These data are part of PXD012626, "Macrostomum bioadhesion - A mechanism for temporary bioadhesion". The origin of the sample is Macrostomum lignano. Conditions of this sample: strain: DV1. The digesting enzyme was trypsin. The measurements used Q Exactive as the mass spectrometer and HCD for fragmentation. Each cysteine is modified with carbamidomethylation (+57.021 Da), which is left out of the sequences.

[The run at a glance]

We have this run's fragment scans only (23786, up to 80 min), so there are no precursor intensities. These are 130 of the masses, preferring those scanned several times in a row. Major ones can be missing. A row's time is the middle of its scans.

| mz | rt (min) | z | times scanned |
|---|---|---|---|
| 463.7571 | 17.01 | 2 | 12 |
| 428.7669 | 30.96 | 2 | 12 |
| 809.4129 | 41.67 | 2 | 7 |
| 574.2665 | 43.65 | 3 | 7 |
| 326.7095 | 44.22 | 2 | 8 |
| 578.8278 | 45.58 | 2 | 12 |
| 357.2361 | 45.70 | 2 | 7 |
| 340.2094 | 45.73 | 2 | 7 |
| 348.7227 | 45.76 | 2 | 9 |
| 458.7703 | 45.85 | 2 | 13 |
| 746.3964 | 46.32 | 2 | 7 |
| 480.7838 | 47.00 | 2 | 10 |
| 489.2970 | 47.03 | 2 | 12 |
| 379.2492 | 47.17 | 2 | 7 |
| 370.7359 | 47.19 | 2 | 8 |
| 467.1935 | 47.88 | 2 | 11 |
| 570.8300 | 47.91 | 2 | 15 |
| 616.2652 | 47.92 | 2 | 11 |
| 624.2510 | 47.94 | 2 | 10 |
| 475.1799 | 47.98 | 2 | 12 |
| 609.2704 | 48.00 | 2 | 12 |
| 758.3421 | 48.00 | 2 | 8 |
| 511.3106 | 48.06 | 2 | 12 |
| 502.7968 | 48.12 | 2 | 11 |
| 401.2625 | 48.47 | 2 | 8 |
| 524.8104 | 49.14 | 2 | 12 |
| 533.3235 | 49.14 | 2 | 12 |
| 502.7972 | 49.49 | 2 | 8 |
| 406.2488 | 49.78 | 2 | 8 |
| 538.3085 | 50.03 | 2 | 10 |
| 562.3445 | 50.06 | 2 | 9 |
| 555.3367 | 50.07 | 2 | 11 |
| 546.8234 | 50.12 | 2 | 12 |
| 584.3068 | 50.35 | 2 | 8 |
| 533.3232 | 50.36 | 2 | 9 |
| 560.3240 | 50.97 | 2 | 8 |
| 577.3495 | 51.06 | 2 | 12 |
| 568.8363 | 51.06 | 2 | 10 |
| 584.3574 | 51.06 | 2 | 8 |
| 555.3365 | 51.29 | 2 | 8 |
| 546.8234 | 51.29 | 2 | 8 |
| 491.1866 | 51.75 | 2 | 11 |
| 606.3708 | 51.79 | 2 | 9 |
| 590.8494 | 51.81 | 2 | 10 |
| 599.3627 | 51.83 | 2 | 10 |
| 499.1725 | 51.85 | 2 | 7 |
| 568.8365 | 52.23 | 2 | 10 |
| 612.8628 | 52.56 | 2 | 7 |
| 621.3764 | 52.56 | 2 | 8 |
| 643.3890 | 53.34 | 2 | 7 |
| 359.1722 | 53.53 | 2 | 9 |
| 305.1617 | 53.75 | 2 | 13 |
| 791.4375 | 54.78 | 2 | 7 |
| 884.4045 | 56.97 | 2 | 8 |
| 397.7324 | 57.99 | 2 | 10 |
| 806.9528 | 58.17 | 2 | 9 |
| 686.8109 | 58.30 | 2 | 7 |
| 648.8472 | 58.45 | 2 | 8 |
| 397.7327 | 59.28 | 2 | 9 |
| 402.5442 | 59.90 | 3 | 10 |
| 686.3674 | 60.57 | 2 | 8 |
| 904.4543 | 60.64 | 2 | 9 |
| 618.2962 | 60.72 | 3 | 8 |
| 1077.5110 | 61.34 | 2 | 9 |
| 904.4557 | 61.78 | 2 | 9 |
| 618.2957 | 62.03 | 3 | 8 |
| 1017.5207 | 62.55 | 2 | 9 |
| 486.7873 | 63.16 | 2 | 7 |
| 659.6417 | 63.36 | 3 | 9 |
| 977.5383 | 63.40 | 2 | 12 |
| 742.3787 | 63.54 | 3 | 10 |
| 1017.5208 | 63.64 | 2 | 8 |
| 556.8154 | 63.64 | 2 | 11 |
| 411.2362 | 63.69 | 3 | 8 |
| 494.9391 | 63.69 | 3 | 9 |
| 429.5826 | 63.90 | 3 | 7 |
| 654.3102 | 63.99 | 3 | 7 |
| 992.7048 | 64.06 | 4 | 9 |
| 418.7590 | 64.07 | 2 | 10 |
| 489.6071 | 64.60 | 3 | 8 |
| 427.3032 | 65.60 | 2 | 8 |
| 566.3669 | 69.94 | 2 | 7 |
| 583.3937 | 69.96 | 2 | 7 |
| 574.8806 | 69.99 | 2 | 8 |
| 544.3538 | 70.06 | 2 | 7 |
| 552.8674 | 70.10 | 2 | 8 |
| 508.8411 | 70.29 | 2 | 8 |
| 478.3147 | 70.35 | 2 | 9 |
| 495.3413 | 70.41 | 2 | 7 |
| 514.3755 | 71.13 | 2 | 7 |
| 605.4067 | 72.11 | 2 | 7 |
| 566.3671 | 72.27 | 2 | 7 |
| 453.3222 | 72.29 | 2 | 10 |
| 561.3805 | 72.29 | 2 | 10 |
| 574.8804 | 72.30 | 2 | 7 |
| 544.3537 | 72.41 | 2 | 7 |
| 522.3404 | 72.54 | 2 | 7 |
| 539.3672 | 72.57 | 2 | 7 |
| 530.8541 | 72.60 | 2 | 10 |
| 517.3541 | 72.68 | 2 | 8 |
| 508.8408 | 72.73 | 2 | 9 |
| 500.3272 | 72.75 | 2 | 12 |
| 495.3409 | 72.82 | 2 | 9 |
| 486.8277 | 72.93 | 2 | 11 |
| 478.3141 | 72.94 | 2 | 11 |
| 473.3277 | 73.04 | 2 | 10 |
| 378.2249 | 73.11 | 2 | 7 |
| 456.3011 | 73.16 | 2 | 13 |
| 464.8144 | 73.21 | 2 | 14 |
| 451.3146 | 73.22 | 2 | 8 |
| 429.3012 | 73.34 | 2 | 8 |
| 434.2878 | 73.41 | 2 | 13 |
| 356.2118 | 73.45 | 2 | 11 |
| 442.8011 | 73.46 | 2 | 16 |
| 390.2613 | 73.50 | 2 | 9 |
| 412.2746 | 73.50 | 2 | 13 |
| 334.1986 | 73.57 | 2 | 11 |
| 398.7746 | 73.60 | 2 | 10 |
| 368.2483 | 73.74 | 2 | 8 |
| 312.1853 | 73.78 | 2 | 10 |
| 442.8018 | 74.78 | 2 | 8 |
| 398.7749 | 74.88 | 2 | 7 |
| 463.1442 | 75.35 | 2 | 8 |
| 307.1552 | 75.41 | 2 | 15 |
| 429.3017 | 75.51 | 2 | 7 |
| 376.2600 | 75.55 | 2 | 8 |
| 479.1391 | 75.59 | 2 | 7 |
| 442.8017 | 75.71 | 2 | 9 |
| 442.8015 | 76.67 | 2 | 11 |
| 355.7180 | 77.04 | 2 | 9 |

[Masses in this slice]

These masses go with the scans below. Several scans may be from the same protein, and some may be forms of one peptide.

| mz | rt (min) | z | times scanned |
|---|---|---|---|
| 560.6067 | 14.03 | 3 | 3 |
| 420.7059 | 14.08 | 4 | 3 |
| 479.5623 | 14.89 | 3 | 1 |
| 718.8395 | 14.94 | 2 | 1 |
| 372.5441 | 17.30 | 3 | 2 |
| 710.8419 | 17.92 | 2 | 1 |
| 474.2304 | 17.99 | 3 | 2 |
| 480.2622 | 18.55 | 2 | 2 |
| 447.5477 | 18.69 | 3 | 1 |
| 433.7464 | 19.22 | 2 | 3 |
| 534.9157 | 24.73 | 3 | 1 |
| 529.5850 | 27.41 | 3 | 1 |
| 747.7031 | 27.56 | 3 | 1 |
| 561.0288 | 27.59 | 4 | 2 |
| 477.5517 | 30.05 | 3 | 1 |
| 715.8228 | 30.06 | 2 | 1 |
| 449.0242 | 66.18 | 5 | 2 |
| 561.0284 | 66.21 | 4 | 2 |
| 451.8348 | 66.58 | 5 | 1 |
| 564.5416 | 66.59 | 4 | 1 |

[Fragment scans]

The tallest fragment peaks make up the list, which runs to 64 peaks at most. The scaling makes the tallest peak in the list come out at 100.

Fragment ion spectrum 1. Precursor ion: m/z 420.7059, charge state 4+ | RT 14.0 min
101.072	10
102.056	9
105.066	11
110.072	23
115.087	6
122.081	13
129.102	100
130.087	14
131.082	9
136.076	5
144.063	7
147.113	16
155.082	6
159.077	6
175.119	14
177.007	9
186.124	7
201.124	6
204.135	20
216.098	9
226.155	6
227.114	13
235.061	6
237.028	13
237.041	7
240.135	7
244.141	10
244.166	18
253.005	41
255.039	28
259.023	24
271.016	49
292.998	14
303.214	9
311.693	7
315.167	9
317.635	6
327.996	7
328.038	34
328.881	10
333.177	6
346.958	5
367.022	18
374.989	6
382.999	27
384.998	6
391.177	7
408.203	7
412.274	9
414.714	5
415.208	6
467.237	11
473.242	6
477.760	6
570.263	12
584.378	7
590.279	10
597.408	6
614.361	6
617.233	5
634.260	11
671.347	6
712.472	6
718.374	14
Peptide call: SRM[Oxidation]QDLSQKEQEGK, confident
Ion assignments:
| m/z | ion |
|---|---|
| 129.102 | y1-H2O |
| 204.135 | y2 |
| 147.113 | y1 |
| 130.087 | y1-NH3 |
| 718.374 | y6 |
| 227.114 | b2-NH3 |
| 570.263 | b5-CH4SO |
| 634.260 | b5 |
| 467.237 | y8²⁺ |
| 244.141 | b2 |
| 101.072 | imm(Q) |
| 590.279 | y5 |
| 315.167 | y3-H2O |
| 102.056 | imm(E) |
| 391.177 | b3 |
| 186.124 | y2-H2O |
| 317.635 | b5²⁺ |
| 333.177 | y3 |
| 415.208 | y7-NH3²⁺ |
| 617.233 | b5-NH3 |
| 414.714 | y7-H2O²⁺ |

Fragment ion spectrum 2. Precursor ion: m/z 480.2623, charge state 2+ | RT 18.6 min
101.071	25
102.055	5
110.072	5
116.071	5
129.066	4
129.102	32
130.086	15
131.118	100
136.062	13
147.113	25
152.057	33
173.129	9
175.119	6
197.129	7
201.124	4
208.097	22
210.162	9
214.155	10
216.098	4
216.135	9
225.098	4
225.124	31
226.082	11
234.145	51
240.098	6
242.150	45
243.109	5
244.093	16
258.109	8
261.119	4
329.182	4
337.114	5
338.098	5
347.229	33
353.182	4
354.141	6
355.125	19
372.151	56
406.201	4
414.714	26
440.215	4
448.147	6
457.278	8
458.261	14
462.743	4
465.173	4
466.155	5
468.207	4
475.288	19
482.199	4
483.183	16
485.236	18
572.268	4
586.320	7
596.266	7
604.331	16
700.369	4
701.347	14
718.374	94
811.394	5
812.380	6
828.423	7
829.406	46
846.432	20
Peptide call: LQNEQLSK, confident
Ion assignments:
| m/z | ion |
|---|---|
| 718.374 | y6 |
| 372.151 | internal QNE |
| 234.145 | y2 |
| 829.406 | y7-NH3 |
| 242.150 | b2 |
| 347.229 | y3 |
| 129.102 | y1-H2O |
| 225.124 | b2-NH3 |
| 414.714 | y7-H2O²⁺ |
| 101.071 | imm(Q) |
| 147.113 | y1 |
| 846.432 | y7 |
| 475.288 | y4 |
| 485.236 | b4 |
| 244.093 | internal NE |
| 604.331 | y5 |
| 130.086 | y1-NH3 |
| 701.347 | y6-NH3 |
| 458.261 | y4-NH3 |
| 226.082 | internal NE-H2O |
| 214.155 | a2 |
| 216.135 | y2-H2O |
| 173.129 | internal LS-CO |
| 457.278 | y4-H2O |
| 258.109 | internal EQ |
| 828.423 | y7-H2O |
| 596.266 | b5-NH3 |
| 586.320 | y5-H2O |
| 354.141 | internal QNE-H2O |
| 240.098 | internal EQ-H2O |
| 243.109 | internal QN |
| 102.055 | imm(E) |
| 468.207 | b4-NH3 |
| 700.369 | y6-H2O |
| 216.098 | internal NE-CO |
| 201.124 | internal LS |
| 329.182 | internal QLS |

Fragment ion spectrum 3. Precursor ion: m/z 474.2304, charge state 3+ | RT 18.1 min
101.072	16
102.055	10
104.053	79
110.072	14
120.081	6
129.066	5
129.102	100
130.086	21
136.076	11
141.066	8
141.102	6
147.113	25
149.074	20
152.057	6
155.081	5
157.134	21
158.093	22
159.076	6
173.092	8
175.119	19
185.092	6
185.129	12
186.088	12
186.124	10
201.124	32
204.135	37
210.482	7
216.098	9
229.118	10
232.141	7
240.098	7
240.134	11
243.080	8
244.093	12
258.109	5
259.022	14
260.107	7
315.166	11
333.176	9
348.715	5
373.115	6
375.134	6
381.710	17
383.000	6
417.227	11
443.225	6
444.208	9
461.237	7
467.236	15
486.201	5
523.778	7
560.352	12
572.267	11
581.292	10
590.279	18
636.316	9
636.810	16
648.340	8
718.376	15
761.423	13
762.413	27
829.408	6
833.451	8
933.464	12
Compared with scan 1, the neutral mass is about 259.13 Da lighter. Shared peaks include that scan's y1, y2, y3, y5, y6 and y8²⁺. Moved by the same mass: that scan's b5 to 375.134 (b3 here).
Peptide call: MQDLSQKEQEGK, confident
Ion assignments:
| m/z | ion |
|---|---|
| 129.102 | y1-H2O |
| 104.053 | imm(M) |
| 204.135 | y2 |
| 147.113 | y1 |
| 130.086 | y1-NH3 |
| 590.279 | y5 |
| 101.072 | imm(Q) |
| 636.810 | y11-NH3²⁺ |
| 467.236 | y8²⁺ |
| 718.376 | y6 |
| 933.464 | y8 |
| 315.166 | y3-H2O |
| 572.267 | y5-H2O |
| 186.124 | y2-H2O |
| 581.292 | y10²⁺ |
| 102.055 | imm(E) |
| 333.176 | y3 |
| 444.208 | y4-NH3 |
| 636.316 | y11-H2O²⁺ |
| 243.080 | b2-NH3 |
| 461.237 | y4 |
| 260.107 | b2 |
| 523.778 | y9²⁺ |
| 375.134 | b3 |
| 829.408 | y7-NH3 |
| 443.225 | y4-H2O |

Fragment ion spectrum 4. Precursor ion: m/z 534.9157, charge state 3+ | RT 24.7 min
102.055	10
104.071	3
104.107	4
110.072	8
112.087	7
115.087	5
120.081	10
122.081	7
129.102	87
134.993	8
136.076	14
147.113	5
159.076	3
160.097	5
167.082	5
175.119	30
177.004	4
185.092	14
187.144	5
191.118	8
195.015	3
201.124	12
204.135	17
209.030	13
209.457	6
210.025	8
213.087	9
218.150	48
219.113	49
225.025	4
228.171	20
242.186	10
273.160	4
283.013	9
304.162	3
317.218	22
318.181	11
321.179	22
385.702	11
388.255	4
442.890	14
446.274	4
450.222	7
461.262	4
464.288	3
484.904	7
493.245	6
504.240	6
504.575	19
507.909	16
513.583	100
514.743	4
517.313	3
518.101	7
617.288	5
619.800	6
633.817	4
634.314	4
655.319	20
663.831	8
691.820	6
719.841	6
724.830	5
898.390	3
Peptide call: M[Oxidation]EAAREEEYFRR, confident
Ion assignments:
| m/z | ion |
|---|---|
| 513.583 | parent-CH4SO³⁺ |
| 175.119 | y1 |
| 321.179 | y4²⁺ |
| 655.319 | y10-NH3²⁺ |
| 136.076 | imm(Y) |
| 442.890 | y10³⁺ |
| 385.702 | y5²⁺ |
| 120.081 | imm(F) |
| 102.055 | imm(E) |
| 213.087 | b2-CH4SO |
| 663.831 | y10²⁺ |
| 112.087 | imm(R-NH3) |
| 450.222 | y6²⁺ |
| 619.800 | y9-NH3²⁺ |
| 719.841 | y11-NH3²⁺ |
| 461.262 | y3-NH3 |
| 514.743 | y7²⁺ |
| 898.390 | b8-CH4SO |

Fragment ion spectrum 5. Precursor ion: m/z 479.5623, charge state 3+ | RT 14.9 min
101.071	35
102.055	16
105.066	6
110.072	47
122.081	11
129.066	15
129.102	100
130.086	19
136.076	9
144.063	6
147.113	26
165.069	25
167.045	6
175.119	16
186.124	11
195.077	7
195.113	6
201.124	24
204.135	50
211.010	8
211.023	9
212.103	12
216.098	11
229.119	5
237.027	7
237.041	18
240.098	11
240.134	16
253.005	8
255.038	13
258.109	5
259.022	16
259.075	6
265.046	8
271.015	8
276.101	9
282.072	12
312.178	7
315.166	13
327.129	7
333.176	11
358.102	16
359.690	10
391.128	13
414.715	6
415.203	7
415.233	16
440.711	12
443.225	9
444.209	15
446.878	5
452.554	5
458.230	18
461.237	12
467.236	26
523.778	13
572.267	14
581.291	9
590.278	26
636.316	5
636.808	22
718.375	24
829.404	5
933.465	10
Against scan 3, the neutral mass is about 16.00 Da heavier. The peaks in common include that scan's y3, y4, y5, y6, y8, y8²⁺, y9²⁺ and y10²⁺. Moved by the same mass: that scan's b2 to 276.101, b3 to 391.128.
Peptide call: M[Oxidation]QDLSQKEQEGK, confident
Ion assignments:
| m/z | ion |
|---|---|
| 129.102 | y1-H2O |
| 204.135 | y2 |
| 101.071 | imm(Q) |
| 590.278 | y5 |
| 467.236 | y8²⁺ |
| 147.113 | y1 |
| 718.375 | y6 |
| 636.808 | y11-NH3²⁺ |
| 130.086 | y1-NH3 |
| 458.230 | y8-H2O²⁺ |
| 102.055 | imm(E) |
| 444.209 | y4-NH3 |
| 572.267 | y5-H2O |
| 315.166 | y3-H2O |
| 523.778 | y9²⁺ |
| 391.128 | b3 |
| 461.237 | y4 |
| 212.103 | b2-CH4SO |
| 333.176 | y3 |
| 186.124 | y2-H2O |
| 933.465 | y8 |
| 359.690 | y6²⁺ |
| 276.101 | b2 |
| 581.291 | y10²⁺ |
| 443.225 | y4-H2O |
| 327.129 | b3-CH4SO |
| 259.075 | b2-NH3 |
| 414.715 | y7-H2O²⁺ |
| 636.316 | y11-H2O²⁺ |
| 829.404 | y7-NH3 |

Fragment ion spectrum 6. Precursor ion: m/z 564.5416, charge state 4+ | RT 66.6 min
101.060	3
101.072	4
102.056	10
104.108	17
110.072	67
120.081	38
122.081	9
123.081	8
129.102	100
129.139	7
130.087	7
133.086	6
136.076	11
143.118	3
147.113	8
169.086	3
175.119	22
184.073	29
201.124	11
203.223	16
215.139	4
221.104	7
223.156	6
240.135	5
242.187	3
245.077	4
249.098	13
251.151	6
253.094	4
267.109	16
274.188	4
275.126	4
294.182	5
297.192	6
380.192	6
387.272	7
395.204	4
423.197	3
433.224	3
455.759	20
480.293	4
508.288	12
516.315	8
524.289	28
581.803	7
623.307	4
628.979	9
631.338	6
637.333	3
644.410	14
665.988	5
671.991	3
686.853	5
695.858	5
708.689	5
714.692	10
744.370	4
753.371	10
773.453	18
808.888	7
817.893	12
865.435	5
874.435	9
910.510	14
Peptide call: LKEHLEDEVDHHEKEIVR, confident
Ion assignments:
| m/z | ion |
|---|---|
| 110.072 | imm(H) |
| 524.289 | y8²⁺ |
| 175.119 | y1 |
| 455.759 | y7²⁺ |
| 773.453 | y6 |
| 267.109 | internal EH |
| 910.510 | y7 |
| 644.410 | y5 |
| 249.098 | internal EH-H2O |
| 817.893 | y13²⁺ |
| 508.288 | b4 |
| 714.692 | y17³⁺ |
| 753.371 | y12²⁺ |
| 102.056 | imm(E) |
| 874.435 | y14²⁺ |
| 628.979 | y15³⁺ |
| 516.315 | y4 |
| 581.803 | y9²⁺ |
| 387.272 | y3 |
| 808.888 | y13-H2O²⁺ |
| 251.151 | internal HL |
| 631.338 | y10²⁺ |
| 380.192 | internal EHL |
| 223.156 | internal HL-CO |
| 695.858 | y11²⁺ |
| 865.435 | b7 |
| 686.853 | y11-H2O²⁺ |
| 275.126 | internal HH |
| 395.204 | internal KEH |
| 274.188 | y2 |
| 744.370 | y12-H2O²⁺ |
| 480.293 | a4 |
| 245.077 | internal ED |
| 253.094 | internal DH |
| 671.991 | y16³⁺ |
| 433.224 | b7²⁺ |
| 242.187 | b2 |

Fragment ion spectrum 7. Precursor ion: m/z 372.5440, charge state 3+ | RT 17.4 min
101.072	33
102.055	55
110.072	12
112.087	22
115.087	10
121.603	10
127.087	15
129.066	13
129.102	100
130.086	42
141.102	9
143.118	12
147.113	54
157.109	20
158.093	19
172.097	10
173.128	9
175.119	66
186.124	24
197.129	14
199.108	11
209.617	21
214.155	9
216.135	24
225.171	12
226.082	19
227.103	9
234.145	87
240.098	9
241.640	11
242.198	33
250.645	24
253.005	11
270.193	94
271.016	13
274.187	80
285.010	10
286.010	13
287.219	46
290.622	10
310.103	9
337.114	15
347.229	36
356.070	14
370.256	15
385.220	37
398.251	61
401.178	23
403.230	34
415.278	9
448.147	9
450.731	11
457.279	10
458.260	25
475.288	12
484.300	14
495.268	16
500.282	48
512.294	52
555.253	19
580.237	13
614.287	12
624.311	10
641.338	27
Compared with scan 2, the neutral mass is about 156.10 Da heavier. The peaks in common include scan 2's y1, y2, y3 and y4. Moved by the same mass: that scan's b2 to 398.251 (b3 here), b4 to 641.338 (b5 here).
Peptide call: RLQNEQLSK, confident
Ion assignments:
| m/z | ion |
|---|---|
| 129.102 | y1-H2O |
| 270.193 | b2 |
| 234.145 | y2 |
| 398.251 | b3 |
| 102.055 | imm(E) |
| 147.113 | y1 |
| 512.294 | b4 |
| 130.086 | y1-NH3 |
| 347.229 | y3 |
| 242.198 | a2 |
| 101.072 | imm(Q) |
| 641.338 | b5 |
| 458.260 | y4-NH3 |
| 216.135 | y2-H2O |
| 112.087 | imm(R-NH3) |
| 495.268 | b4-NH3 |
| 127.087 | b2-NH3²⁺ |
| 370.256 | a3 |
| 484.300 | a4 |
| 475.288 | y4 |
| 624.311 | b5-NH3 |
| 457.279 | y4-H2O |

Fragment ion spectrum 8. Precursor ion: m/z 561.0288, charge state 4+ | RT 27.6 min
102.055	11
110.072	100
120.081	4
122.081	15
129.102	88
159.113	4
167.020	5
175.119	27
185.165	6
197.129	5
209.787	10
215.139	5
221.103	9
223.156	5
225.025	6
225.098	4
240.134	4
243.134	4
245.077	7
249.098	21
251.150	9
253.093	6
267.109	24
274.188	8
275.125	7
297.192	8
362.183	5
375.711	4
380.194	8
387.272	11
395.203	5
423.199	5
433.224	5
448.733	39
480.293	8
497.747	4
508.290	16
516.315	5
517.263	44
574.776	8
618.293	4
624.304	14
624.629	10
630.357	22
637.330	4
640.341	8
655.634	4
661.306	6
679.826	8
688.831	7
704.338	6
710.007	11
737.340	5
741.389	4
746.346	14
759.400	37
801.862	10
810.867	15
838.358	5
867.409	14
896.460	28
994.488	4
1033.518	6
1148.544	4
Peptide call: LKEHLEDEVDHHENEIVR, confident
Ion assignments:
| m/z | ion |
|---|---|
| 110.072 | imm(H) |
| 517.263 | y8²⁺ |
| 448.733 | y7²⁺ |
| 759.400 | y6 |
| 896.460 | y7 |
| 175.119 | y1 |
| 267.109 | internal EH |
| 630.357 | y5 |
| 249.098 | internal EH-H2O |
| 508.290 | b4 |
| 810.867 | y13²⁺ |
| 624.304 | y10²⁺ |
| 867.409 | y14²⁺ |
| 746.346 | y12²⁺ |
| 710.007 | y17³⁺ |
| 102.055 | imm(E) |
| 387.272 | y3 |
| 801.862 | y13-H2O²⁺ |
| 251.150 | internal HL |
| 380.194 | internal EHL |
| 574.776 | y9²⁺ |
| 679.826 | y11-H2O²⁺ |
| 274.188 | y2 |
| 480.293 | a4 |
| 245.077 | internal ED |
| 688.831 | y11²⁺ |
| 275.125 | internal HH |
| 253.093 | internal DH |
| 1033.518 | y8 |
| 433.224 | b7²⁺ |
| 223.156 | internal HL-CO |
| 362.183 | internal EHL-H2O |
| 516.315 | y4 |
| 737.340 | y12-H2O²⁺ |
| 215.139 | internal LE-CO |
| 395.203 | internal KEH |
| 1148.544 | y9 |
| 375.711 | b6²⁺ |
| 497.747 | b8²⁺ |
| 994.488 | b8 |
| 741.389 | y6-H2O |
| 225.098 | internal DH-CO |
| 243.134 | internal LE |

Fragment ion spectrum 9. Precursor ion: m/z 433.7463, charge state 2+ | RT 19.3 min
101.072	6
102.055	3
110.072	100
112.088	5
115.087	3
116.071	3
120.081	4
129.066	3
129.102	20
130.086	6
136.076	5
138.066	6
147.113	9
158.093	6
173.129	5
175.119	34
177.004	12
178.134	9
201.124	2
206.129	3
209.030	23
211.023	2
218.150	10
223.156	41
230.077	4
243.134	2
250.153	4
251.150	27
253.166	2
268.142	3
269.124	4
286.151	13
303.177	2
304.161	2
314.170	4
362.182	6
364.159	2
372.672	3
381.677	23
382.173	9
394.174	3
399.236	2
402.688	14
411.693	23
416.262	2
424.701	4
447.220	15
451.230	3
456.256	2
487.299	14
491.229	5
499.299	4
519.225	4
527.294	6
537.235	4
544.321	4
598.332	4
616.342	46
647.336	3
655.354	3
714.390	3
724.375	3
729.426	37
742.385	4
Peptide call: HLEAIQR, confident
Ion assignments:
| m/z | ion |
|---|---|
| 110.072 | imm(H) |
| 616.342 | y5 |
| 223.156 | a2 |
| 729.426 | y6 |
| 175.119 | y1 |
| 251.150 | b2 |
| 487.299 | y4 |
| 286.151 | y2-NH3 |
| 362.182 | b3-H2O |
| 158.093 | y1-NH3 |
| 101.072 | imm(Q) |
| 112.088 | imm(R-NH3) |
| 314.170 | internal LEA |
| 598.332 | y5-H2O |
| 451.230 | b4 |
| 102.055 | imm(E) |
| 243.134 | internal LE |
| 399.236 | y3-NH3 |
| 416.262 | y3 |
| 303.177 | y2 |

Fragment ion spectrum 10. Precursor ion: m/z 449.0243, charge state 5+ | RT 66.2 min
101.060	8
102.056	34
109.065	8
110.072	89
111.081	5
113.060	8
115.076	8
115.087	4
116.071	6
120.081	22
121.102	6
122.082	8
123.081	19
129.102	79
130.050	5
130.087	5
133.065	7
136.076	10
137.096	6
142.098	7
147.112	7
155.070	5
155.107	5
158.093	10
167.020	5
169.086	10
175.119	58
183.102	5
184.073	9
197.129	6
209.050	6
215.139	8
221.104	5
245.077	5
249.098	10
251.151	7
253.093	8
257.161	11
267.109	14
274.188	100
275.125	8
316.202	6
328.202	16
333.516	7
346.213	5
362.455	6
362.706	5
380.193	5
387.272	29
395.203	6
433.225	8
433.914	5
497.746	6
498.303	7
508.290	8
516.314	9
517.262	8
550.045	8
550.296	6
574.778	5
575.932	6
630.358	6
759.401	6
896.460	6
The same neutral mass as scan 8, in a different charge state, but 39 min later. The peaks in common include scan 8's y2, y3, y4, y5, y6, y7, y8²⁺ and y9²⁺.
Peptide call: LKEHLEDEVDHHENEIVR, confident
Ion assignments:
| m/z | ion |
|---|---|
| 274.188 | y2 |
| 110.072 | imm(H) |
| 175.119 | y1 |
| 102.056 | imm(E) |
| 387.272 | y3 |
| 267.109 | internal EH |
| 257.161 | y2-NH3 |
| 249.098 | internal EH-H2O |
| 158.093 | y1-NH3 |
| 516.314 | y4 |
| 508.290 | b4 |
| 275.125 | internal HH |
| 517.262 | y8²⁺ |
| 253.093 | internal DH |
| 433.225 | b7²⁺ |
| 498.303 | y4-H2O |
| 251.151 | internal HL |
| 759.401 | y6 |
| 896.460 | y7 |
| 395.203 | internal KEH |
| 630.358 | y5 |
| 497.746 | b8²⁺ |
| 575.932 | b14³⁺ |
| 380.193 | internal EHL |
| 245.077 | internal ED |
| 574.778 | y9²⁺ |

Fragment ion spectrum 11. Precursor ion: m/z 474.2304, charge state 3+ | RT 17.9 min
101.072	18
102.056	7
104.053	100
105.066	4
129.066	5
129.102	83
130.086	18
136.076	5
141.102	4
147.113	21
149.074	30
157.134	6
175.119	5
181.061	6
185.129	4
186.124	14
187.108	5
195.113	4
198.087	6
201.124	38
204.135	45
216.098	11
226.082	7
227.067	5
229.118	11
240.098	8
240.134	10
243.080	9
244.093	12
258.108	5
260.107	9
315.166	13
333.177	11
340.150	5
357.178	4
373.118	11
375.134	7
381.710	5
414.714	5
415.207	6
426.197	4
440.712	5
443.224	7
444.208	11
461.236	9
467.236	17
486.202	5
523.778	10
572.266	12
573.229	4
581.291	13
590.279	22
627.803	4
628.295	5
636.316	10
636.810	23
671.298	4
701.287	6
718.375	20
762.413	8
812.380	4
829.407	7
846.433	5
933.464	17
The same precursor as scan 3 and at about the same time. The peaks in common include scan 3's y3, y4, y5, y6, y8, y8²⁺, y9²⁺ and y10²⁺.
Peptide call: MQDLSQKEQEGK, confident
Ion assignments:
| m/z | ion |
|---|---|
| 104.053 | imm(M) |
| 129.102 | y1-H2O |
| 204.135 | y2 |
| 201.124 | internal LS |
| 636.810 | y11-NH3²⁺ |
| 590.279 | y5 |
| 147.113 | y1 |
| 718.375 | y6 |
| 130.086 | y1-NH3 |
| 101.072 | imm(Q) |
| 933.464 | y8 |
| 467.236 | y8²⁺ |
| 186.124 | y2-H2O |
| 315.166 | y3-H2O |
| 581.291 | y10²⁺ |
| 244.093 | internal QD |
| 572.266 | y5-H2O |
| 229.118 | internal DL |
| 444.208 | y4-NH3 |
| 216.098 | internal SQ |
| 333.177 | y3 |
| 636.316 | y11-H2O²⁺ |
| 523.778 | y9²⁺ |
| 260.107 | b2 |
| 461.236 | y4 |
| 243.080 | b2-NH3 |
| 240.098 | internal EQ-H2O |
| 102.056 | imm(E) |
| 443.224 | y4-H2O |
| 829.407 | y7-NH3 |
| 375.134 | b3 |
| 198.087 | internal SQ-H2O |
| 415.207 | y7-NH3²⁺ |
| 846.433 | y7 |
| 187.108 | y2-NH3 |
| 258.108 | internal EQ |
| 414.714 | y7-H2O²⁺ |
| 357.178 | internal QDL |

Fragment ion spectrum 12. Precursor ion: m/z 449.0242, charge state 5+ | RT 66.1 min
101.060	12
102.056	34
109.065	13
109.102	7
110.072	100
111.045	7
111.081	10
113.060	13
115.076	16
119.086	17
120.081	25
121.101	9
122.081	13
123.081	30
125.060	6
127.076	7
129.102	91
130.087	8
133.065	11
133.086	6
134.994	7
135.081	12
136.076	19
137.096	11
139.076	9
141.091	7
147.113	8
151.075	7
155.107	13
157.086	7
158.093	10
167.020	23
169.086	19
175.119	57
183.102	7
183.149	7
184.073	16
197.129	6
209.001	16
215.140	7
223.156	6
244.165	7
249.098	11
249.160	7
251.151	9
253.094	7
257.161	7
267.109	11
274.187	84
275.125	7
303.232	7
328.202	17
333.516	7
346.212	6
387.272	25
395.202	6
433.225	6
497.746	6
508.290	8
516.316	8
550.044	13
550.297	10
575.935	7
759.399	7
The same precursor as scan 10 and at about the same time. The peaks in common include scan 10's b7²⁺, b8²⁺, b14³⁺, y1, y2, y3, y4 and y6.
Peptide call: LKEHLEDEVDHHENEIVR, probable
Ion assignments:
| m/z | ion |
|---|---|
| 110.072 | imm(H) |
| 274.187 | y2 |
| 175.119 | y1 |
| 102.056 | imm(E) |
| 387.272 | y3 |
| 158.093 | y1-NH3 |
| 508.290 | b4 |
| 516.316 | y4 |
| 575.935 | b14³⁺ |
| 257.161 | y2-NH3 |
| 759.399 | y6 |
| 497.746 | b8²⁺ |
| 433.225 | b7²⁺ |
| 395.202 | internal KEH |

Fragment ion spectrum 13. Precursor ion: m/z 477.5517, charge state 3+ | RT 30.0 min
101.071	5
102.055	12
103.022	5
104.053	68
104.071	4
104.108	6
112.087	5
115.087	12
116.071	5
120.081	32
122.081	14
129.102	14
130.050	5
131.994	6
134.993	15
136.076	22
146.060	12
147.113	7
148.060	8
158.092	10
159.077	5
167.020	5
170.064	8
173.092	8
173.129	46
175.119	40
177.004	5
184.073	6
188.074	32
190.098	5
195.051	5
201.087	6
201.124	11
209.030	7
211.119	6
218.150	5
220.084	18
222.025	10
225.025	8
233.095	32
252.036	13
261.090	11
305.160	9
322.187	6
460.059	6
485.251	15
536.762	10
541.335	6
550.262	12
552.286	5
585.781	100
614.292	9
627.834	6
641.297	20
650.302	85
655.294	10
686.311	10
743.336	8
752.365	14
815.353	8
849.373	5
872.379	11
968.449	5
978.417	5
Peptide call: MEAAREEEYFR, confident
Ion assignments:
| m/z | ion |
|---|---|
| 585.781 | y9²⁺ |
| 650.302 | y10²⁺ |
| 104.053 | imm(M) |
| 175.119 | y1 |
| 120.081 | imm(F) |
| 233.095 | a2 |
| 136.076 | imm(Y) |
| 641.297 | y10-H2O²⁺ |
| 485.251 | y3 |
| 102.055 | imm(E) |
| 550.262 | y8²⁺ |
| 261.090 | b2 |
| 872.379 | y6 |
| 158.092 | y1-NH3 |
| 614.292 | y4 |
| 305.160 | y2-NH3 |
| 173.092 | internal EA-CO |
| 743.336 | y5 |
| 201.087 | internal EA |
| 322.187 | y2 |
| 112.087 | imm(R-NH3) |

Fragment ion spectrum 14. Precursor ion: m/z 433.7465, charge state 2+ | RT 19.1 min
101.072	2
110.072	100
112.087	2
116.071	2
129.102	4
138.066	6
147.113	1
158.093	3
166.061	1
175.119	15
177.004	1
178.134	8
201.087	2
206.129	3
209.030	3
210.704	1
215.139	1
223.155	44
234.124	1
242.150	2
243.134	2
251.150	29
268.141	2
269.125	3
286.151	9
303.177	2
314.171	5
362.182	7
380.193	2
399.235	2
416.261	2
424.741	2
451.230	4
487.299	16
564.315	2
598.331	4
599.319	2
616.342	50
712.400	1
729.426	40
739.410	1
The same precursor as scan 9 and at about the same time. Shared peaks include that scan's b2, b4, y1, y2, y3, y4, y5 and y6.
Peptide call: HLEAIQR, confident
Ion assignments:
| m/z | ion |
|---|---|
| 110.072 | imm(H) |
| 616.342 | y5 |
| 223.155 | a2 |
| 729.426 | y6 |
| 251.150 | b2 |
| 487.299 | y4 |
| 175.119 | y1 |
| 286.151 | y2-NH3 |
| 362.182 | b3-H2O |
| 314.171 | internal LEA |
| 598.331 | y5-H2O |
| 451.230 | b4 |
| 158.093 | y1-NH3 |
| 303.177 | y2 |
| 416.261 | y3 |
| 424.741 | parent-H2O²⁺ |
| 399.235 | y3-NH3 |
| 243.134 | internal LE |
| 242.150 | internal IQ |
| 201.087 | internal EA |
| 101.072 | imm(Q) |
| 380.193 | b3 |
| 564.315 | b5 |
| 599.319 | y5-NH3 |
| 112.087 | imm(R-NH3) |
| 712.400 | y6-NH3 |
| 215.139 | internal LE-CO |

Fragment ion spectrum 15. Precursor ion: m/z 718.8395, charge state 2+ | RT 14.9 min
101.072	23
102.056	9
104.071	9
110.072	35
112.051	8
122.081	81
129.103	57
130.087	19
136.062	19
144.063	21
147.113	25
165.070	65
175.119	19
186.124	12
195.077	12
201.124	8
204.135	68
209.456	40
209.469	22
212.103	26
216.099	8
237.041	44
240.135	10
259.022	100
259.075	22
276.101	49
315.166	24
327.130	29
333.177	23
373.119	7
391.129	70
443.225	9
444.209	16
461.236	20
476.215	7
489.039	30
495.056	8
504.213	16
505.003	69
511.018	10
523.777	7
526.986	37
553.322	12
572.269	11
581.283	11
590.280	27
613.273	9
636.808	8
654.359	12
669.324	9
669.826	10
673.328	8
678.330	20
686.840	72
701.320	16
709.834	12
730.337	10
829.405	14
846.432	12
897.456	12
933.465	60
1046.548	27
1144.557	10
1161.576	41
Same neutral mass as scan 5, in a different charge state and at about the same time. The peaks in common include scan 5's b3, y1, y2, y3, y4, y5, y8 and y9²⁺.
Peptide call: M[Oxidation]QDLSQKEQEGK, confident
Ion assignments:
| m/z | ion |
|---|---|
| 686.840 | parent-CH4SO²⁺ |
| 391.129 | b3 |
| 204.135 | y2 |
| 933.465 | y8 |
| 129.103 | y1-H2O |
| 276.101 | b2 |
| 1161.576 | y10 |
| 327.130 | b3-CH4SO |
| 590.280 | y5 |
| 1046.548 | y9 |
| 212.103 | b2-CH4SO |
| 147.113 | y1 |
| 315.166 | y3-H2O |
| 333.177 | y3 |
| 101.072 | imm(Q) |
| 259.075 | b2-NH3 |
| 461.236 | y4 |
| 130.087 | y1-NH3 |
| 444.209 | y4-NH3 |
| 504.213 | b4 |
| 829.405 | y7-NH3 |
| 186.124 | y2-H2O |
| 846.432 | y7 |
| 709.834 | parent-H2O²⁺ |
| 572.269 | y5-H2O |
| 1144.557 | y10-NH3 |
| 443.225 | y4-H2O |
| 102.056 | imm(E) |
| 636.808 | y11-NH3²⁺ |
| 523.777 | y9²⁺ |
| 476.215 | a4 |
| 373.119 | b3-H2O |

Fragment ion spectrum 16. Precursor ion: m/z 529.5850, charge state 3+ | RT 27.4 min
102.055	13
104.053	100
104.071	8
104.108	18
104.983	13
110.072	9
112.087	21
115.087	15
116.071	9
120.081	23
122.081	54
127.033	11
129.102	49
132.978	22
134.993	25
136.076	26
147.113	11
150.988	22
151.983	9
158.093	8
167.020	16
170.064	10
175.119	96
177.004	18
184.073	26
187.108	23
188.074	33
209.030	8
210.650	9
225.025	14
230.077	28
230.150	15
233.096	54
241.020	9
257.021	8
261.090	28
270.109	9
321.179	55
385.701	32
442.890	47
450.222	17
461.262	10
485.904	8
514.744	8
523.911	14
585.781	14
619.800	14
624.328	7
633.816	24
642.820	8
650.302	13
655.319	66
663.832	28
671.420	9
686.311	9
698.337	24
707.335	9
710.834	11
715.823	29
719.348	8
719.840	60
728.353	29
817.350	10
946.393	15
Compared with scan 4, the neutral mass is about 15.99 Da lighter. Shared peaks include scan 4's y1, y4²⁺, y5²⁺, y6²⁺, y7²⁺, y10²⁺ and y10³⁺.
Peptide call: MEAAREEEYFRR, confident
Ion assignments:
| m/z | ion |
|---|---|
| 104.053 | imm(M) |
| 175.119 | y1 |
| 655.319 | y10-NH3²⁺ |
| 719.840 | y11-NH3²⁺ |
| 321.179 | y4²⁺ |
| 233.096 | a2 |
| 442.890 | y10³⁺ |
| 385.701 | y5²⁺ |
| 728.353 | y11²⁺ |
| 663.832 | y10²⁺ |
| 261.090 | b2 |
| 136.076 | imm(Y) |
| 120.081 | imm(F) |
| 112.087 | imm(R-NH3) |
| 450.222 | y6²⁺ |
| 946.393 | b8 |
| 619.800 | y9-NH3²⁺ |
| 523.911 | parent-NH3³⁺ |
| 102.055 | imm(E) |
| 817.350 | b7 |
| 461.262 | y3-NH3 |
| 514.744 | y7²⁺ |
| 719.348 | y11-H2O²⁺ |
| 485.904 | y11³⁺ |
| 158.093 | y1-NH3 |
| 624.328 | y4-NH3 |

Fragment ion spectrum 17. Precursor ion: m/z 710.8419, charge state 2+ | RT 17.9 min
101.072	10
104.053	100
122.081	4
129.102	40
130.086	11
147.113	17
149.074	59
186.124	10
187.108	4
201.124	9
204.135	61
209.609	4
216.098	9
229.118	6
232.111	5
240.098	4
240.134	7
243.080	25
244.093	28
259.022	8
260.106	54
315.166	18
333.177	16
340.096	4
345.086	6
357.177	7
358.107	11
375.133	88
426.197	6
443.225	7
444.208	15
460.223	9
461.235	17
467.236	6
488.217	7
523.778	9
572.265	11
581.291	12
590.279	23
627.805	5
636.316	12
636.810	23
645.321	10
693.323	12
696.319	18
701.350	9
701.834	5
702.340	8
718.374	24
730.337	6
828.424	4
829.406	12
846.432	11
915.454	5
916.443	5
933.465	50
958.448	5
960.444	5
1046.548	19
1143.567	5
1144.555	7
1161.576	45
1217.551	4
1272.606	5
The same neutral mass as scan 3, in a different charge state and at about the same time. The peaks in common include scan 3's y3, y4, y5, y6, y8, y8²⁺, y9²⁺ and y10²⁺.
Peptide call: MQDLSQKEQEGK, confident
Ion assignments:
| m/z | ion |
|---|---|
| 104.053 | imm(M) |
| 375.133 | b3 |
| 204.135 | y2 |
| 260.106 | b2 |
| 933.465 | y8 |
| 1161.576 | y10 |
| 129.102 | y1-H2O |
| 244.093 | internal QD |
| 243.080 | b2-NH3 |
| 718.374 | y6 |
| 590.279 | y5 |
| 636.810 | y11-NH3²⁺ |
| 1046.548 | y9 |
| 315.166 | y3-H2O |
| 461.235 | y4 |
| 147.113 | y1 |
| 333.177 | y3 |
| 444.208 | y4-NH3 |
| 581.291 | y10²⁺ |
| 636.316 | y11-H2O²⁺ |
| 829.406 | y7-NH3 |
| 846.432 | y7 |
| 130.086 | y1-NH3 |
| 358.107 | b3-NH3 |
| 572.265 | y5-H2O |
| 186.124 | y2-H2O |
| 645.321 | y11²⁺ |
| 101.072 | imm(Q) |
| 460.223 | a4 |
| 523.778 | y9²⁺ |
| 201.124 | internal LS |
| 216.098 | internal SQ |
| 701.350 | y6-NH3 |
| 702.340 | parent-H2O²⁺ 13C |
| 488.217 | b4 |
| 1144.555 | y10-NH3 |
| 443.225 | y4-H2O |
| 357.177 | internal QDL |
| 467.236 | y8²⁺ |
| 229.118 | internal DL |
| 701.834 | parent-H2O²⁺ |
| 1143.567 | y10-H2O |
| 916.443 | y8-NH3 |
| 960.444 | b8 |
| 915.454 | y8-H2O |
| 232.111 | a2 |
| 1272.606 | y11-NH3 |
| 828.424 | y7-H2O |
| 187.108 | y2-NH3 |
| 1217.551 | b10 |

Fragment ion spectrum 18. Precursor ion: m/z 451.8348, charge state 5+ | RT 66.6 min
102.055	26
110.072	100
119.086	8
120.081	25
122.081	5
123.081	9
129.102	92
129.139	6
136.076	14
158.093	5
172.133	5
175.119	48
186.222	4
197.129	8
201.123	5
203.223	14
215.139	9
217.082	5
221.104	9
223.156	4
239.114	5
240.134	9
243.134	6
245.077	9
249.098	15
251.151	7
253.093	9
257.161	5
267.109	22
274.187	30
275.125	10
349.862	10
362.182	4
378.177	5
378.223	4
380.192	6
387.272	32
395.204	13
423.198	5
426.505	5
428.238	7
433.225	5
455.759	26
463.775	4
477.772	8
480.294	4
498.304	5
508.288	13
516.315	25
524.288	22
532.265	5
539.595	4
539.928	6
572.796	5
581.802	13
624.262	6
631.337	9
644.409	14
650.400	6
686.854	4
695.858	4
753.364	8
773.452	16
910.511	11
Same neutral mass as scan 6, in a different charge state and at about the same time. Recurring here: that scan's y6, y7, y7²⁺, y8²⁺, y9²⁺, y10²⁺, y11²⁺ and y12²⁺.
Peptide call: LKEHLEDEVDHHEKEIVR, confident
Ion assignments:
| m/z | ion |
|---|---|
| 110.072 | imm(H) |
| 175.119 | y1 |
| 387.272 | y3 |
| 274.187 | y2 |
| 102.055 | imm(E) |
| 455.759 | y7²⁺ |
| 516.315 | y4 |
| 524.288 | y8²⁺ |
| 267.109 | internal EH |
| 773.452 | y6 |
| 249.098 | internal EH-H2O |
| 644.409 | y5 |
| 581.802 | y9²⁺ |
| 395.204 | internal KEH |
| 508.288 | b4 |
| 910.511 | y7 |
| 349.862 | y8³⁺ |
| 275.125 | internal HH |
| 215.139 | internal LE-CO |
| 245.077 | internal ED |
| 253.093 | internal DH |
| 631.337 | y10²⁺ |
| 753.364 | y12²⁺ |
| 251.151 | internal HL |
| 380.192 | internal EHL |
| 243.134 | internal LE |
| 498.304 | y4-H2O |
| 217.082 | internal ED-CO |
| 532.265 | internal HHEK |
| 433.225 | b7²⁺ |
| 257.161 | y2-NH3 |
| 572.796 | y9-H2O²⁺ |
| 158.093 | y1-NH3 |
| 239.114 | internal EH-CO |
| 362.182 | internal EHL-H2O |
| 378.223 | y6-H2O²⁺ |
| 480.294 | a4 |
| 223.156 | internal HL-CO |
| 686.854 | y11-H2O²⁺ |
| 695.858 | y11²⁺ |

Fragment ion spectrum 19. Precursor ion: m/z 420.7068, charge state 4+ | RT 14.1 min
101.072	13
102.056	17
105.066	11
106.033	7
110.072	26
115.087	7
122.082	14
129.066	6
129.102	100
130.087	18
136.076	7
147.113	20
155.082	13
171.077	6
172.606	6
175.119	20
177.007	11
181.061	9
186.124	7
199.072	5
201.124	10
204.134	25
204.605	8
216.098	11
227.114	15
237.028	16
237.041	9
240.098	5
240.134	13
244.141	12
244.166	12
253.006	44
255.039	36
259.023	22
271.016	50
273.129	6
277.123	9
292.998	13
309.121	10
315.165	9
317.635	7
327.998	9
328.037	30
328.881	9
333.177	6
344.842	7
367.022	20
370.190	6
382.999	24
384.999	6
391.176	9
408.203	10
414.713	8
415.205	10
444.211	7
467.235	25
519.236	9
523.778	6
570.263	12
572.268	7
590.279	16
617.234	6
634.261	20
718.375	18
The same precursor as scan 1 and at about the same time. Recurring here: scan 1's b5, b5²⁺, y1, y2, y3, y5, y6 and y8²⁺.
Peptide call: SRM[Oxidation]QDLSQKEQEGK, confident
Ion assignments:
| m/z | ion |
|---|---|
| 129.102 | y1-H2O |
| 204.134 | y2 |
| 467.235 | y8²⁺ |
| 147.113 | y1 |
| 634.261 | b5 |
| 718.375 | y6 |
| 130.087 | y1-NH3 |
| 102.056 | imm(E) |
| 590.279 | y5 |
| 227.114 | b2-NH3 |
| 101.072 | imm(Q) |
| 570.263 | b5-CH4SO |
| 244.141 | b2 |
| 309.121 | b5-NH3²⁺ |
| 415.205 | y7-NH3²⁺ |
| 391.176 | b3 |
| 519.236 | b4 |
| 315.165 | y3-H2O |
| 414.713 | y7-H2O²⁺ |
| 186.124 | y2-H2O |
| 317.635 | b5²⁺ |
| 444.211 | y4-NH3 |
| 572.268 | y5-H2O |
| 523.778 | y9²⁺ |
| 617.234 | b5-NH3 |
| 333.177 | y3 |

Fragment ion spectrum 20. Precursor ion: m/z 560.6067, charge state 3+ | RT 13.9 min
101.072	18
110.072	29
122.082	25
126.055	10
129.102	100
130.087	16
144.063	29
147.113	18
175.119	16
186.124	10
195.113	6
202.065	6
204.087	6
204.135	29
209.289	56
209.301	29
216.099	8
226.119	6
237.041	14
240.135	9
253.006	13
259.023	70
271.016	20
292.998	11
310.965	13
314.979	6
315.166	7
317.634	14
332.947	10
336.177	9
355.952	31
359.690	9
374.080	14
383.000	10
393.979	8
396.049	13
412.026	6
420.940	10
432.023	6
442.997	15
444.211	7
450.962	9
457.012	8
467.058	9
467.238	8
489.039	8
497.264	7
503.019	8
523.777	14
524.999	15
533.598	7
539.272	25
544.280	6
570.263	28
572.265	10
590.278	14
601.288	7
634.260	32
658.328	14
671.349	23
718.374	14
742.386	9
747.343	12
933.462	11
The same neutral mass as scan 19, in a different charge state and at about the same time. The peaks in common include that scan's b5, b5²⁺, y1, y2, y5, y6, y8²⁺ and y9²⁺.
Peptide call: SRM[Oxidation]QDLSQKEQEGK, probable
Ion assignments:
| m/z | ion |
|---|---|
| 129.102 | y1-H2O |
| 634.260 | b5 |
| 204.135 | y2 |
| 570.263 | b5-CH4SO |
| 539.272 | parent-CH4SO³⁺ |
| 101.072 | imm(Q) |
| 147.113 | y1 |
| 130.087 | y1-NH3 |
| 590.278 | y5 |
| 718.374 | y6 |
| 317.634 | b5²⁺ |
| 523.777 | y9²⁺ |
| 747.343 | b6 |
| 933.462 | y8 |
| 572.265 | y5-H2O |
| 186.124 | y2-H2O |
| 359.690 | y6²⁺ |
| 467.238 | y8²⁺ |
| 601.288 | b10-H2O²⁺ |
| 315.166 | y3-H2O |
| 444.211 | y4-NH3 |

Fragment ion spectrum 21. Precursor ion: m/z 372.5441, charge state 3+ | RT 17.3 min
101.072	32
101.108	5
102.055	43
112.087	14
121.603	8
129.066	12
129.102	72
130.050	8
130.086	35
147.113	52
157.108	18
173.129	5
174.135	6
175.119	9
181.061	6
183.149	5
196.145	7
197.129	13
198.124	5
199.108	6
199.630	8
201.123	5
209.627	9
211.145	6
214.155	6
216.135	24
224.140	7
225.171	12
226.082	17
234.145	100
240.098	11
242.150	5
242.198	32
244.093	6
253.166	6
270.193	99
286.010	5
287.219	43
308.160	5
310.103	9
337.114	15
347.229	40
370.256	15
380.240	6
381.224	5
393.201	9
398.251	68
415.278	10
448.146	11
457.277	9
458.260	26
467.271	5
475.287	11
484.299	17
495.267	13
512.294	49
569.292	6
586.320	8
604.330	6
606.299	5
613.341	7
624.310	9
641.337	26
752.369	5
Same precursor as scan 7 and at about the same time. Recurring here: that scan's b2, b3, b4, b5, y1, y2, y3 and y4.
Peptide call: RLQNEQLSK, confident
Ion assignments:
| m/z | ion |
|---|---|
| 234.145 | y2 |
| 270.193 | b2 |
| 129.102 | y1-H2O |
| 398.251 | b3 |
| 147.113 | y1 |
| 512.294 | b4 |
| 102.055 | imm(E) |
| 347.229 | y3 |
| 130.086 | y1-NH3 |
| 101.072 | imm(Q) |
| 242.198 | a2 |
| 641.337 | b5 |
| 458.260 | y4-NH3 |
| 216.135 | y2-H2O |
| 484.299 | a4 |
| 226.082 | internal NE-H2O |
| 370.256 | a3 |
| 112.087 | imm(R-NH3) |
| 495.267 | b4-NH3 |
| 475.287 | y4 |
| 624.310 | b5-NH3 |
| 457.277 | y4-H2O |
| 199.630 | b3²⁺ |
| 586.320 | y5-H2O |
| 613.341 | a5 |
| 604.330 | y5 |
| 253.166 | b2-NH3 |
| 244.093 | internal NE |
| 380.240 | b3-H2O |
| 214.155 | internal LQ-CO |
| 381.224 | b3-NH3 |
| 752.369 | b6-NH3 |
| 173.129 | internal LS-CO |
| 201.123 | internal LS |
| 101.108 | imm(K) |
| 242.150 | internal LQ |

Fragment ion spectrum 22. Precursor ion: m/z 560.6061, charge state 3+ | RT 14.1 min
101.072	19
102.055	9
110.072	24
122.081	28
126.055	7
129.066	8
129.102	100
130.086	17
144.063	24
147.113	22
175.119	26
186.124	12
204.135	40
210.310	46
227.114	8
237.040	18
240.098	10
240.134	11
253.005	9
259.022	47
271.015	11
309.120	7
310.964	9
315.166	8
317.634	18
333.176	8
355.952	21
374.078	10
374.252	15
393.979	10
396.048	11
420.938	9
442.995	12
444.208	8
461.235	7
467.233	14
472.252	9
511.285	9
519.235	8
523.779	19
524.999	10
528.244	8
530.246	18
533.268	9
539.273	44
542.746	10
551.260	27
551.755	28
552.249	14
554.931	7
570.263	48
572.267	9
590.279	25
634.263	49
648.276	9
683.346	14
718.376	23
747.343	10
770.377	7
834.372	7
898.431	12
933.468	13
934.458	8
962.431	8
The same neutral mass as scan 19, at another charge and at about the same time. The peaks in common include that scan's b5²⁺, y1, y2, y3, y5, y6, y8²⁺ and y9²⁺.
Peptide call: SRM[Oxidation]QDLSQKEQEGK, confident
Ion assignments:
| m/z | ion |
|---|---|
| 129.102 | y1-H2O |
| 634.263 | b5 |
| 570.263 | b5-CH4SO |
| 539.273 | parent-CH4SO³⁺ |
| 204.135 | y2 |
| 590.279 | y5 |
| 718.376 | y6 |
| 147.113 | y1 |
| 523.779 | y9²⁺ |
| 101.072 | imm(Q) |
| 317.634 | b5²⁺ |
| 130.086 | y1-NH3 |
| 683.346 | b6-CH4SO |
| 467.233 | y8²⁺ |
| 933.468 | y8 |
| 186.124 | y2-H2O |
| 747.343 | b6 |
| 102.055 | imm(E) |
| 572.267 | y5-H2O |
| 333.176 | y3 |
| 962.431 | b8 |
| 519.235 | b4 |
| 227.114 | b2-NH3 |
| 444.208 | y4-NH3 |
| 315.166 | y3-H2O |
| 834.372 | b7 |
| 461.235 | y4 |
| 554.931 | parent-NH3³⁺ |
| 309.120 | b5-NH3²⁺ |
| 770.377 | b7-CH4SO |

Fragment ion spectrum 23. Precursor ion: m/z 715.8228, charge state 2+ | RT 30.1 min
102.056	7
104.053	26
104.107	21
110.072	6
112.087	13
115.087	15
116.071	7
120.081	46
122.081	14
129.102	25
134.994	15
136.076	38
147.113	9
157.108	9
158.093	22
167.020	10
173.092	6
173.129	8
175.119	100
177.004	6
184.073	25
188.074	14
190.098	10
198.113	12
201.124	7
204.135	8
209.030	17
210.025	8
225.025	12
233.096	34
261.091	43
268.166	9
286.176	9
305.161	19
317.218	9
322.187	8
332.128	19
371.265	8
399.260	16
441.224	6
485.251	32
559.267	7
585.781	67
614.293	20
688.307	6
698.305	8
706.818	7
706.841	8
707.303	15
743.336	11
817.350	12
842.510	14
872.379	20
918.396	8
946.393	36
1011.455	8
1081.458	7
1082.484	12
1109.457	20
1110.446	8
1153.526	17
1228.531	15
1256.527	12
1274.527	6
The same neutral mass as scan 13, in a different charge state and at about the same time. The peaks in common include scan 13's b2, y1, y2, y3, y4, y5, y6 and y9²⁺.
Peptide call: MEAAREEEYFR, confident
Ion assignments:
| m/z | ion |
|---|---|
| 175.119 | y1 |
| 585.781 | y9²⁺ |
| 120.081 | imm(F) |
| 261.091 | b2 |
| 136.076 | imm(Y) |
| 946.393 | b8 |
| 233.096 | a2 |
| 485.251 | y3 |
| 104.053 | imm(M) |
| 158.093 | y1-NH3 |
| 1109.457 | b9 |
| 872.379 | y6 |
| 614.293 | y4 |
| 305.161 | y2-NH3 |
| 332.128 | b3 |
| 1153.526 | y9-NH3 |
| 1228.531 | a10 |
| 707.303 | parent-NH3²⁺ |
| 112.087 | imm(R-NH3) |
| 817.350 | b7 |
| 1256.527 | b10 |
| 1082.484 | y8-NH3 |
| 743.336 | y5 |
| 157.108 | y1-H2O |
| 918.396 | a8 |
| 1011.455 | y7-NH3 |
| 322.187 | y2 |
| 102.056 | imm(E) |
| 559.267 | b5 |
| 706.818 | parent-H2O²⁺ |
| 1081.458 | a9 |
| 688.307 | b6 |

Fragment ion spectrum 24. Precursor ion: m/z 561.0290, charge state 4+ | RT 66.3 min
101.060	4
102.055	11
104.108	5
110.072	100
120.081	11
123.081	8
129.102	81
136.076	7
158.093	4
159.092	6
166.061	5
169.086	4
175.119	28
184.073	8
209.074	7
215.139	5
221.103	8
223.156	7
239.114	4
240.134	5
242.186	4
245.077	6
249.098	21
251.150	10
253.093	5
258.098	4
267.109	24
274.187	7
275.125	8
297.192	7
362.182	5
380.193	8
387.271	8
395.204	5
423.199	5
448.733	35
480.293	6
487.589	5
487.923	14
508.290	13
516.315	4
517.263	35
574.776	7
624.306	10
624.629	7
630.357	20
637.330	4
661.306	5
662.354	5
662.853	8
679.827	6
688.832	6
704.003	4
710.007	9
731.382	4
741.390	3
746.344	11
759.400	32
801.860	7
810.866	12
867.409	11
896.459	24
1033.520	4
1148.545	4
Same precursor as scan 8, but 39 min later. Shared peaks include scan 8's y9, y9²⁺, y10²⁺, y11²⁺, y12²⁺, y13²⁺, y14²⁺ and y17³⁺.
Peptide call: LKEHLEDEVDHHENEIVR, confident
Ion assignments:
| m/z | ion |
|---|---|
| 110.072 | imm(H) |
| 448.733 | y7²⁺ |
| 517.263 | y8²⁺ |
| 759.400 | y6 |
| 175.119 | y1 |
| 896.459 | y7 |
| 267.109 | internal EH |
| 249.098 | internal EH-H2O |
| 630.357 | y5 |
| 508.290 | b4 |
| 810.866 | y13²⁺ |
| 102.055 | imm(E) |
| 746.344 | y12²⁺ |
| 867.409 | y14²⁺ |
| 251.150 | internal HL |
| 624.306 | y10²⁺ |
| 710.007 | y17³⁺ |
| 387.271 | y3 |
| 380.193 | internal EHL |
| 275.125 | internal HH |
| 274.187 | y2 |
| 801.860 | y13-H2O²⁺ |
| 574.776 | y9²⁺ |
| 223.156 | internal HL-CO |
| 245.077 | internal ED |
| 688.832 | y11²⁺ |
| 679.827 | y11-H2O²⁺ |
| 480.293 | a4 |
| 253.093 | internal DH |
| 362.182 | internal EHL-H2O |
| 395.204 | internal KEH |
| 516.315 | y4 |
| 1033.520 | y8 |
| 1148.545 | y9 |
| 158.093 | y1-NH3 |
| 239.114 | internal EH-CO |
| 242.186 | b2 |
| 741.390 | y6-H2O |

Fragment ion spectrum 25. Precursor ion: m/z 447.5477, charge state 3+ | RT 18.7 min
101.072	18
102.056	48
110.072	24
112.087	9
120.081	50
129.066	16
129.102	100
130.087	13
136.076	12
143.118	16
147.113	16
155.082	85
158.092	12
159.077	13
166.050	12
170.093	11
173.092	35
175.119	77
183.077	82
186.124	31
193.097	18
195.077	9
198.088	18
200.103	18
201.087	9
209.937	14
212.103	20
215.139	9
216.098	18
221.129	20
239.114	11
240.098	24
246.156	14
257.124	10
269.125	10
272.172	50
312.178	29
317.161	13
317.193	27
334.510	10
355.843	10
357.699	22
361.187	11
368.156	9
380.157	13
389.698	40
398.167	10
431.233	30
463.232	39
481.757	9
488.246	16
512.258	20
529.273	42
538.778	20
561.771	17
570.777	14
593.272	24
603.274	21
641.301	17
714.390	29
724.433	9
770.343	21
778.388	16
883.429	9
Peptide call: EAGGTFGKM[Oxidation]EAAR, confident
Ion assignments:
| m/z | ion |
|---|---|
| 183.077 | b2-H2O |
| 175.119 | y1 |
| 120.081 | imm(F) |
| 102.056 | a1 |
| 529.273 | y5-CH4SO |
| 389.698 | y7²⁺ |
| 463.232 | y8²⁺ |
| 173.092 | a2 |
| 431.233 | y8-CH4SO²⁺ |
| 714.390 | y7-CH4SO |
| 317.193 | y3 |
| 593.272 | y5 |
| 240.098 | b3-H2O |
| 357.699 | y7-CH4SO²⁺ |
| 538.778 | y11-CH4SO²⁺ |
| 216.098 | internal GGT |
| 198.088 | internal GGT-H2O |
| 561.771 | y11-H2O²⁺ |
| 778.388 | y7 |
| 246.156 | y2 |
| 570.777 | y11²⁺ |
| 158.092 | y1-NH3 |
| 361.187 | y6²⁺ |
| 398.167 | b5-H2O |
| 201.087 | b2 |
| 112.087 | imm(R-NH3) |
Probable second peptide in the scan: AQQQIEEAEHR, charge 3, m/z 446.88; its peaks: b2 200.103, y2 312.178, y4 512.258, y5 641.301, y6 770.343, y7 883.429

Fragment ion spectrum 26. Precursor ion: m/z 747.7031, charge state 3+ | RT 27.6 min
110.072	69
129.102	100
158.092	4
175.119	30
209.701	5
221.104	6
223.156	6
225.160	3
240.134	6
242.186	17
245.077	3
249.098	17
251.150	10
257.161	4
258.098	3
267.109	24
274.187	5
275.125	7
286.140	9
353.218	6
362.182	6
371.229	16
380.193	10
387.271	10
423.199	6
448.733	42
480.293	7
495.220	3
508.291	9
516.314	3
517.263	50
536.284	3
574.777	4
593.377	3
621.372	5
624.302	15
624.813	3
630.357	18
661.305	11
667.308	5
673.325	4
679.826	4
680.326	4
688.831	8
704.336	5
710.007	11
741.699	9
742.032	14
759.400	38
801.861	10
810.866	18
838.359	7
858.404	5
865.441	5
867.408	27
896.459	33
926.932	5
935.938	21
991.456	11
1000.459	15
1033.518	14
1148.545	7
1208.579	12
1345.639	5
Same neutral mass as scan 24, in a different charge state, but 39 min earlier. Recurring here: scan 24's y8, y8²⁺, y9, y9²⁺, y11²⁺, y13²⁺, y14²⁺ and y17³⁺.
Peptide call: LKEHLEDEVDHHENEIVR, confident
Ion assignments:
| m/z | ion |
|---|---|
| 110.072 | imm(H) |
| 517.263 | y8²⁺ |
| 448.733 | y7²⁺ |
| 759.400 | y6 |
| 896.459 | y7 |
| 175.119 | y1 |
| 867.408 | y14²⁺ |
| 267.109 | internal EH |
| 935.938 | y15²⁺ |
| 630.357 | y5 |
| 810.866 | y13²⁺ |
| 249.098 | internal EH-H2O |
| 242.186 | b2 |
| 371.229 | b3 |
| 1000.459 | y16²⁺ |
| 742.032 | parent-NH3³⁺ |
| 1033.518 | y8 |
| 1208.579 | b10 |
| 710.007 | y17³⁺ |
| 991.456 | y16-H2O²⁺ |
| 380.193 | internal EHL |
| 251.150 | internal HL |
| 387.271 | y3 |
| 801.861 | y13-H2O²⁺ |
| 508.291 | b4 |
| 741.699 | parent-H2O³⁺ |
| 688.831 | y11²⁺ |
| 275.125 | internal HH |
| 1148.545 | y9 |
| 480.293 | a4 |
| 223.156 | internal HL-CO |
| 353.218 | b3-H2O |
| 362.182 | internal EHL-H2O |
| 858.404 | y14-H2O²⁺ |
| 667.308 | y16³⁺ |
| 621.372 | b5 |
| 274.187 | y2 |
| 865.441 | b7 |
| 1345.639 | b11 |
| 926.932 | y15-H2O²⁺ |
| 574.777 | y9²⁺ |
| 257.161 | y2-NH3 |
| 673.325 | b11²⁺ |
| 680.326 | y11-H2O²⁺ 13C |
| 158.092 | y1-NH3 |
| 679.826 | y11-H2O²⁺ |
| 245.077 | internal ED |
| 495.220 | internal HLED |
| 593.377 | a5 |
| 225.160 | b2-NH3 |
| 516.314 | y4 |

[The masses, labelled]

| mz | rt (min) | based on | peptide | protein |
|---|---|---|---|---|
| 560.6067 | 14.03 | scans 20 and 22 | SRM[Oxidation]QDLSQKEQEGK | ATP synthase F1 subunit epsilon (A0A267GME3) |
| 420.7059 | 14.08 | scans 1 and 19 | SRM[Oxidation]QDLSQKEQEGK | ATP synthase F1 subunit epsilon (A0A267GME3) |
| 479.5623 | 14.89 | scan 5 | M[Oxidation]QDLSQKEQEGK | ATP synthase F1 subunit epsilon (A0A267GME3) |
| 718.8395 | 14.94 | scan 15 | M[Oxidation]QDLSQKEQEGK | ATP synthase F1 subunit epsilon (A0A267GME3) |
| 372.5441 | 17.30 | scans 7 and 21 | RLQNEQLSK | ATP synthase F1 subunit epsilon (A0A267GME3) |
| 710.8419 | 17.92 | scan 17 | MQDLSQKEQEGK | ATP synthase F1 subunit epsilon (A0A267GME3) |
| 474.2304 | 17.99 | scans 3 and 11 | MQDLSQKEQEGK | ATP synthase F1 subunit epsilon (A0A267GME3) |
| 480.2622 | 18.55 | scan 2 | LQNEQLSK | ATP synthase F1 subunit epsilon (A0A267GME3) |
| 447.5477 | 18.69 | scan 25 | EAGGTFGKM[Oxidation]EAAR | ATP synthase F1 subunit epsilon (A0A267GME3) |
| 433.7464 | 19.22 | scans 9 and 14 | HLEAIQR | ATP synthase F1 subunit epsilon (A0A267GME3) |
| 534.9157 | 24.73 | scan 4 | M[Oxidation]EAAREEEYFRR | ATP synthase F1 subunit epsilon (A0A267GME3) |
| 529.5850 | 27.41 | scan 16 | MEAAREEEYFRR | ATP synthase F1 subunit epsilon (A0A267GME3) |
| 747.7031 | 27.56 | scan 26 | LKEHLEDEVDHHENEIVR | ATP synthase F1 subunit epsilon (A0A267GME3) |
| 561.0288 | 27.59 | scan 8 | LKEHLEDEVDHHENEIVR | ATP synthase F1 subunit epsilon (A0A267GME3) |
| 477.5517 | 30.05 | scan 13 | MEAAREEEYFR | ATP synthase F1 subunit epsilon (A0A267GME3) |
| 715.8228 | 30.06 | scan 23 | MEAAREEEYFR | ATP synthase F1 subunit epsilon (A0A267GME3) |
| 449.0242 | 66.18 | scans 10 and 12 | LKEHLEDEVDHHENEIVR | ATP synthase F1 subunit epsilon (A0A267GME3) |
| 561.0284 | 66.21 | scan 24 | LKEHLEDEVDHHENEIVR | ATP synthase F1 subunit epsilon (A0A267GME3) |
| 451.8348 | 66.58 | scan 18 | LKEHLEDEVDHHEKEIVR | a variant or close relative of ATP synthase F1 subunit epsilon (A0A267GME3) |
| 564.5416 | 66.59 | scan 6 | LKEHLEDEVDHHEKEIVR | a variant or close relative of ATP synthase F1 subunit epsilon (A0A267GME3) |

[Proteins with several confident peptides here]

- Scans 1, 2, 3, 4, 5, 6, 7, 8, 9, 10, 11, 12, 13, 14, 15, 16, 17, 18, 19, 20, 21, 22, 23, 24, 25 and 26: 10 peptides of ATP synthase F1 subunit epsilon (BOX15_Mlig021519g1, A0A267GME3) or of its close relatives.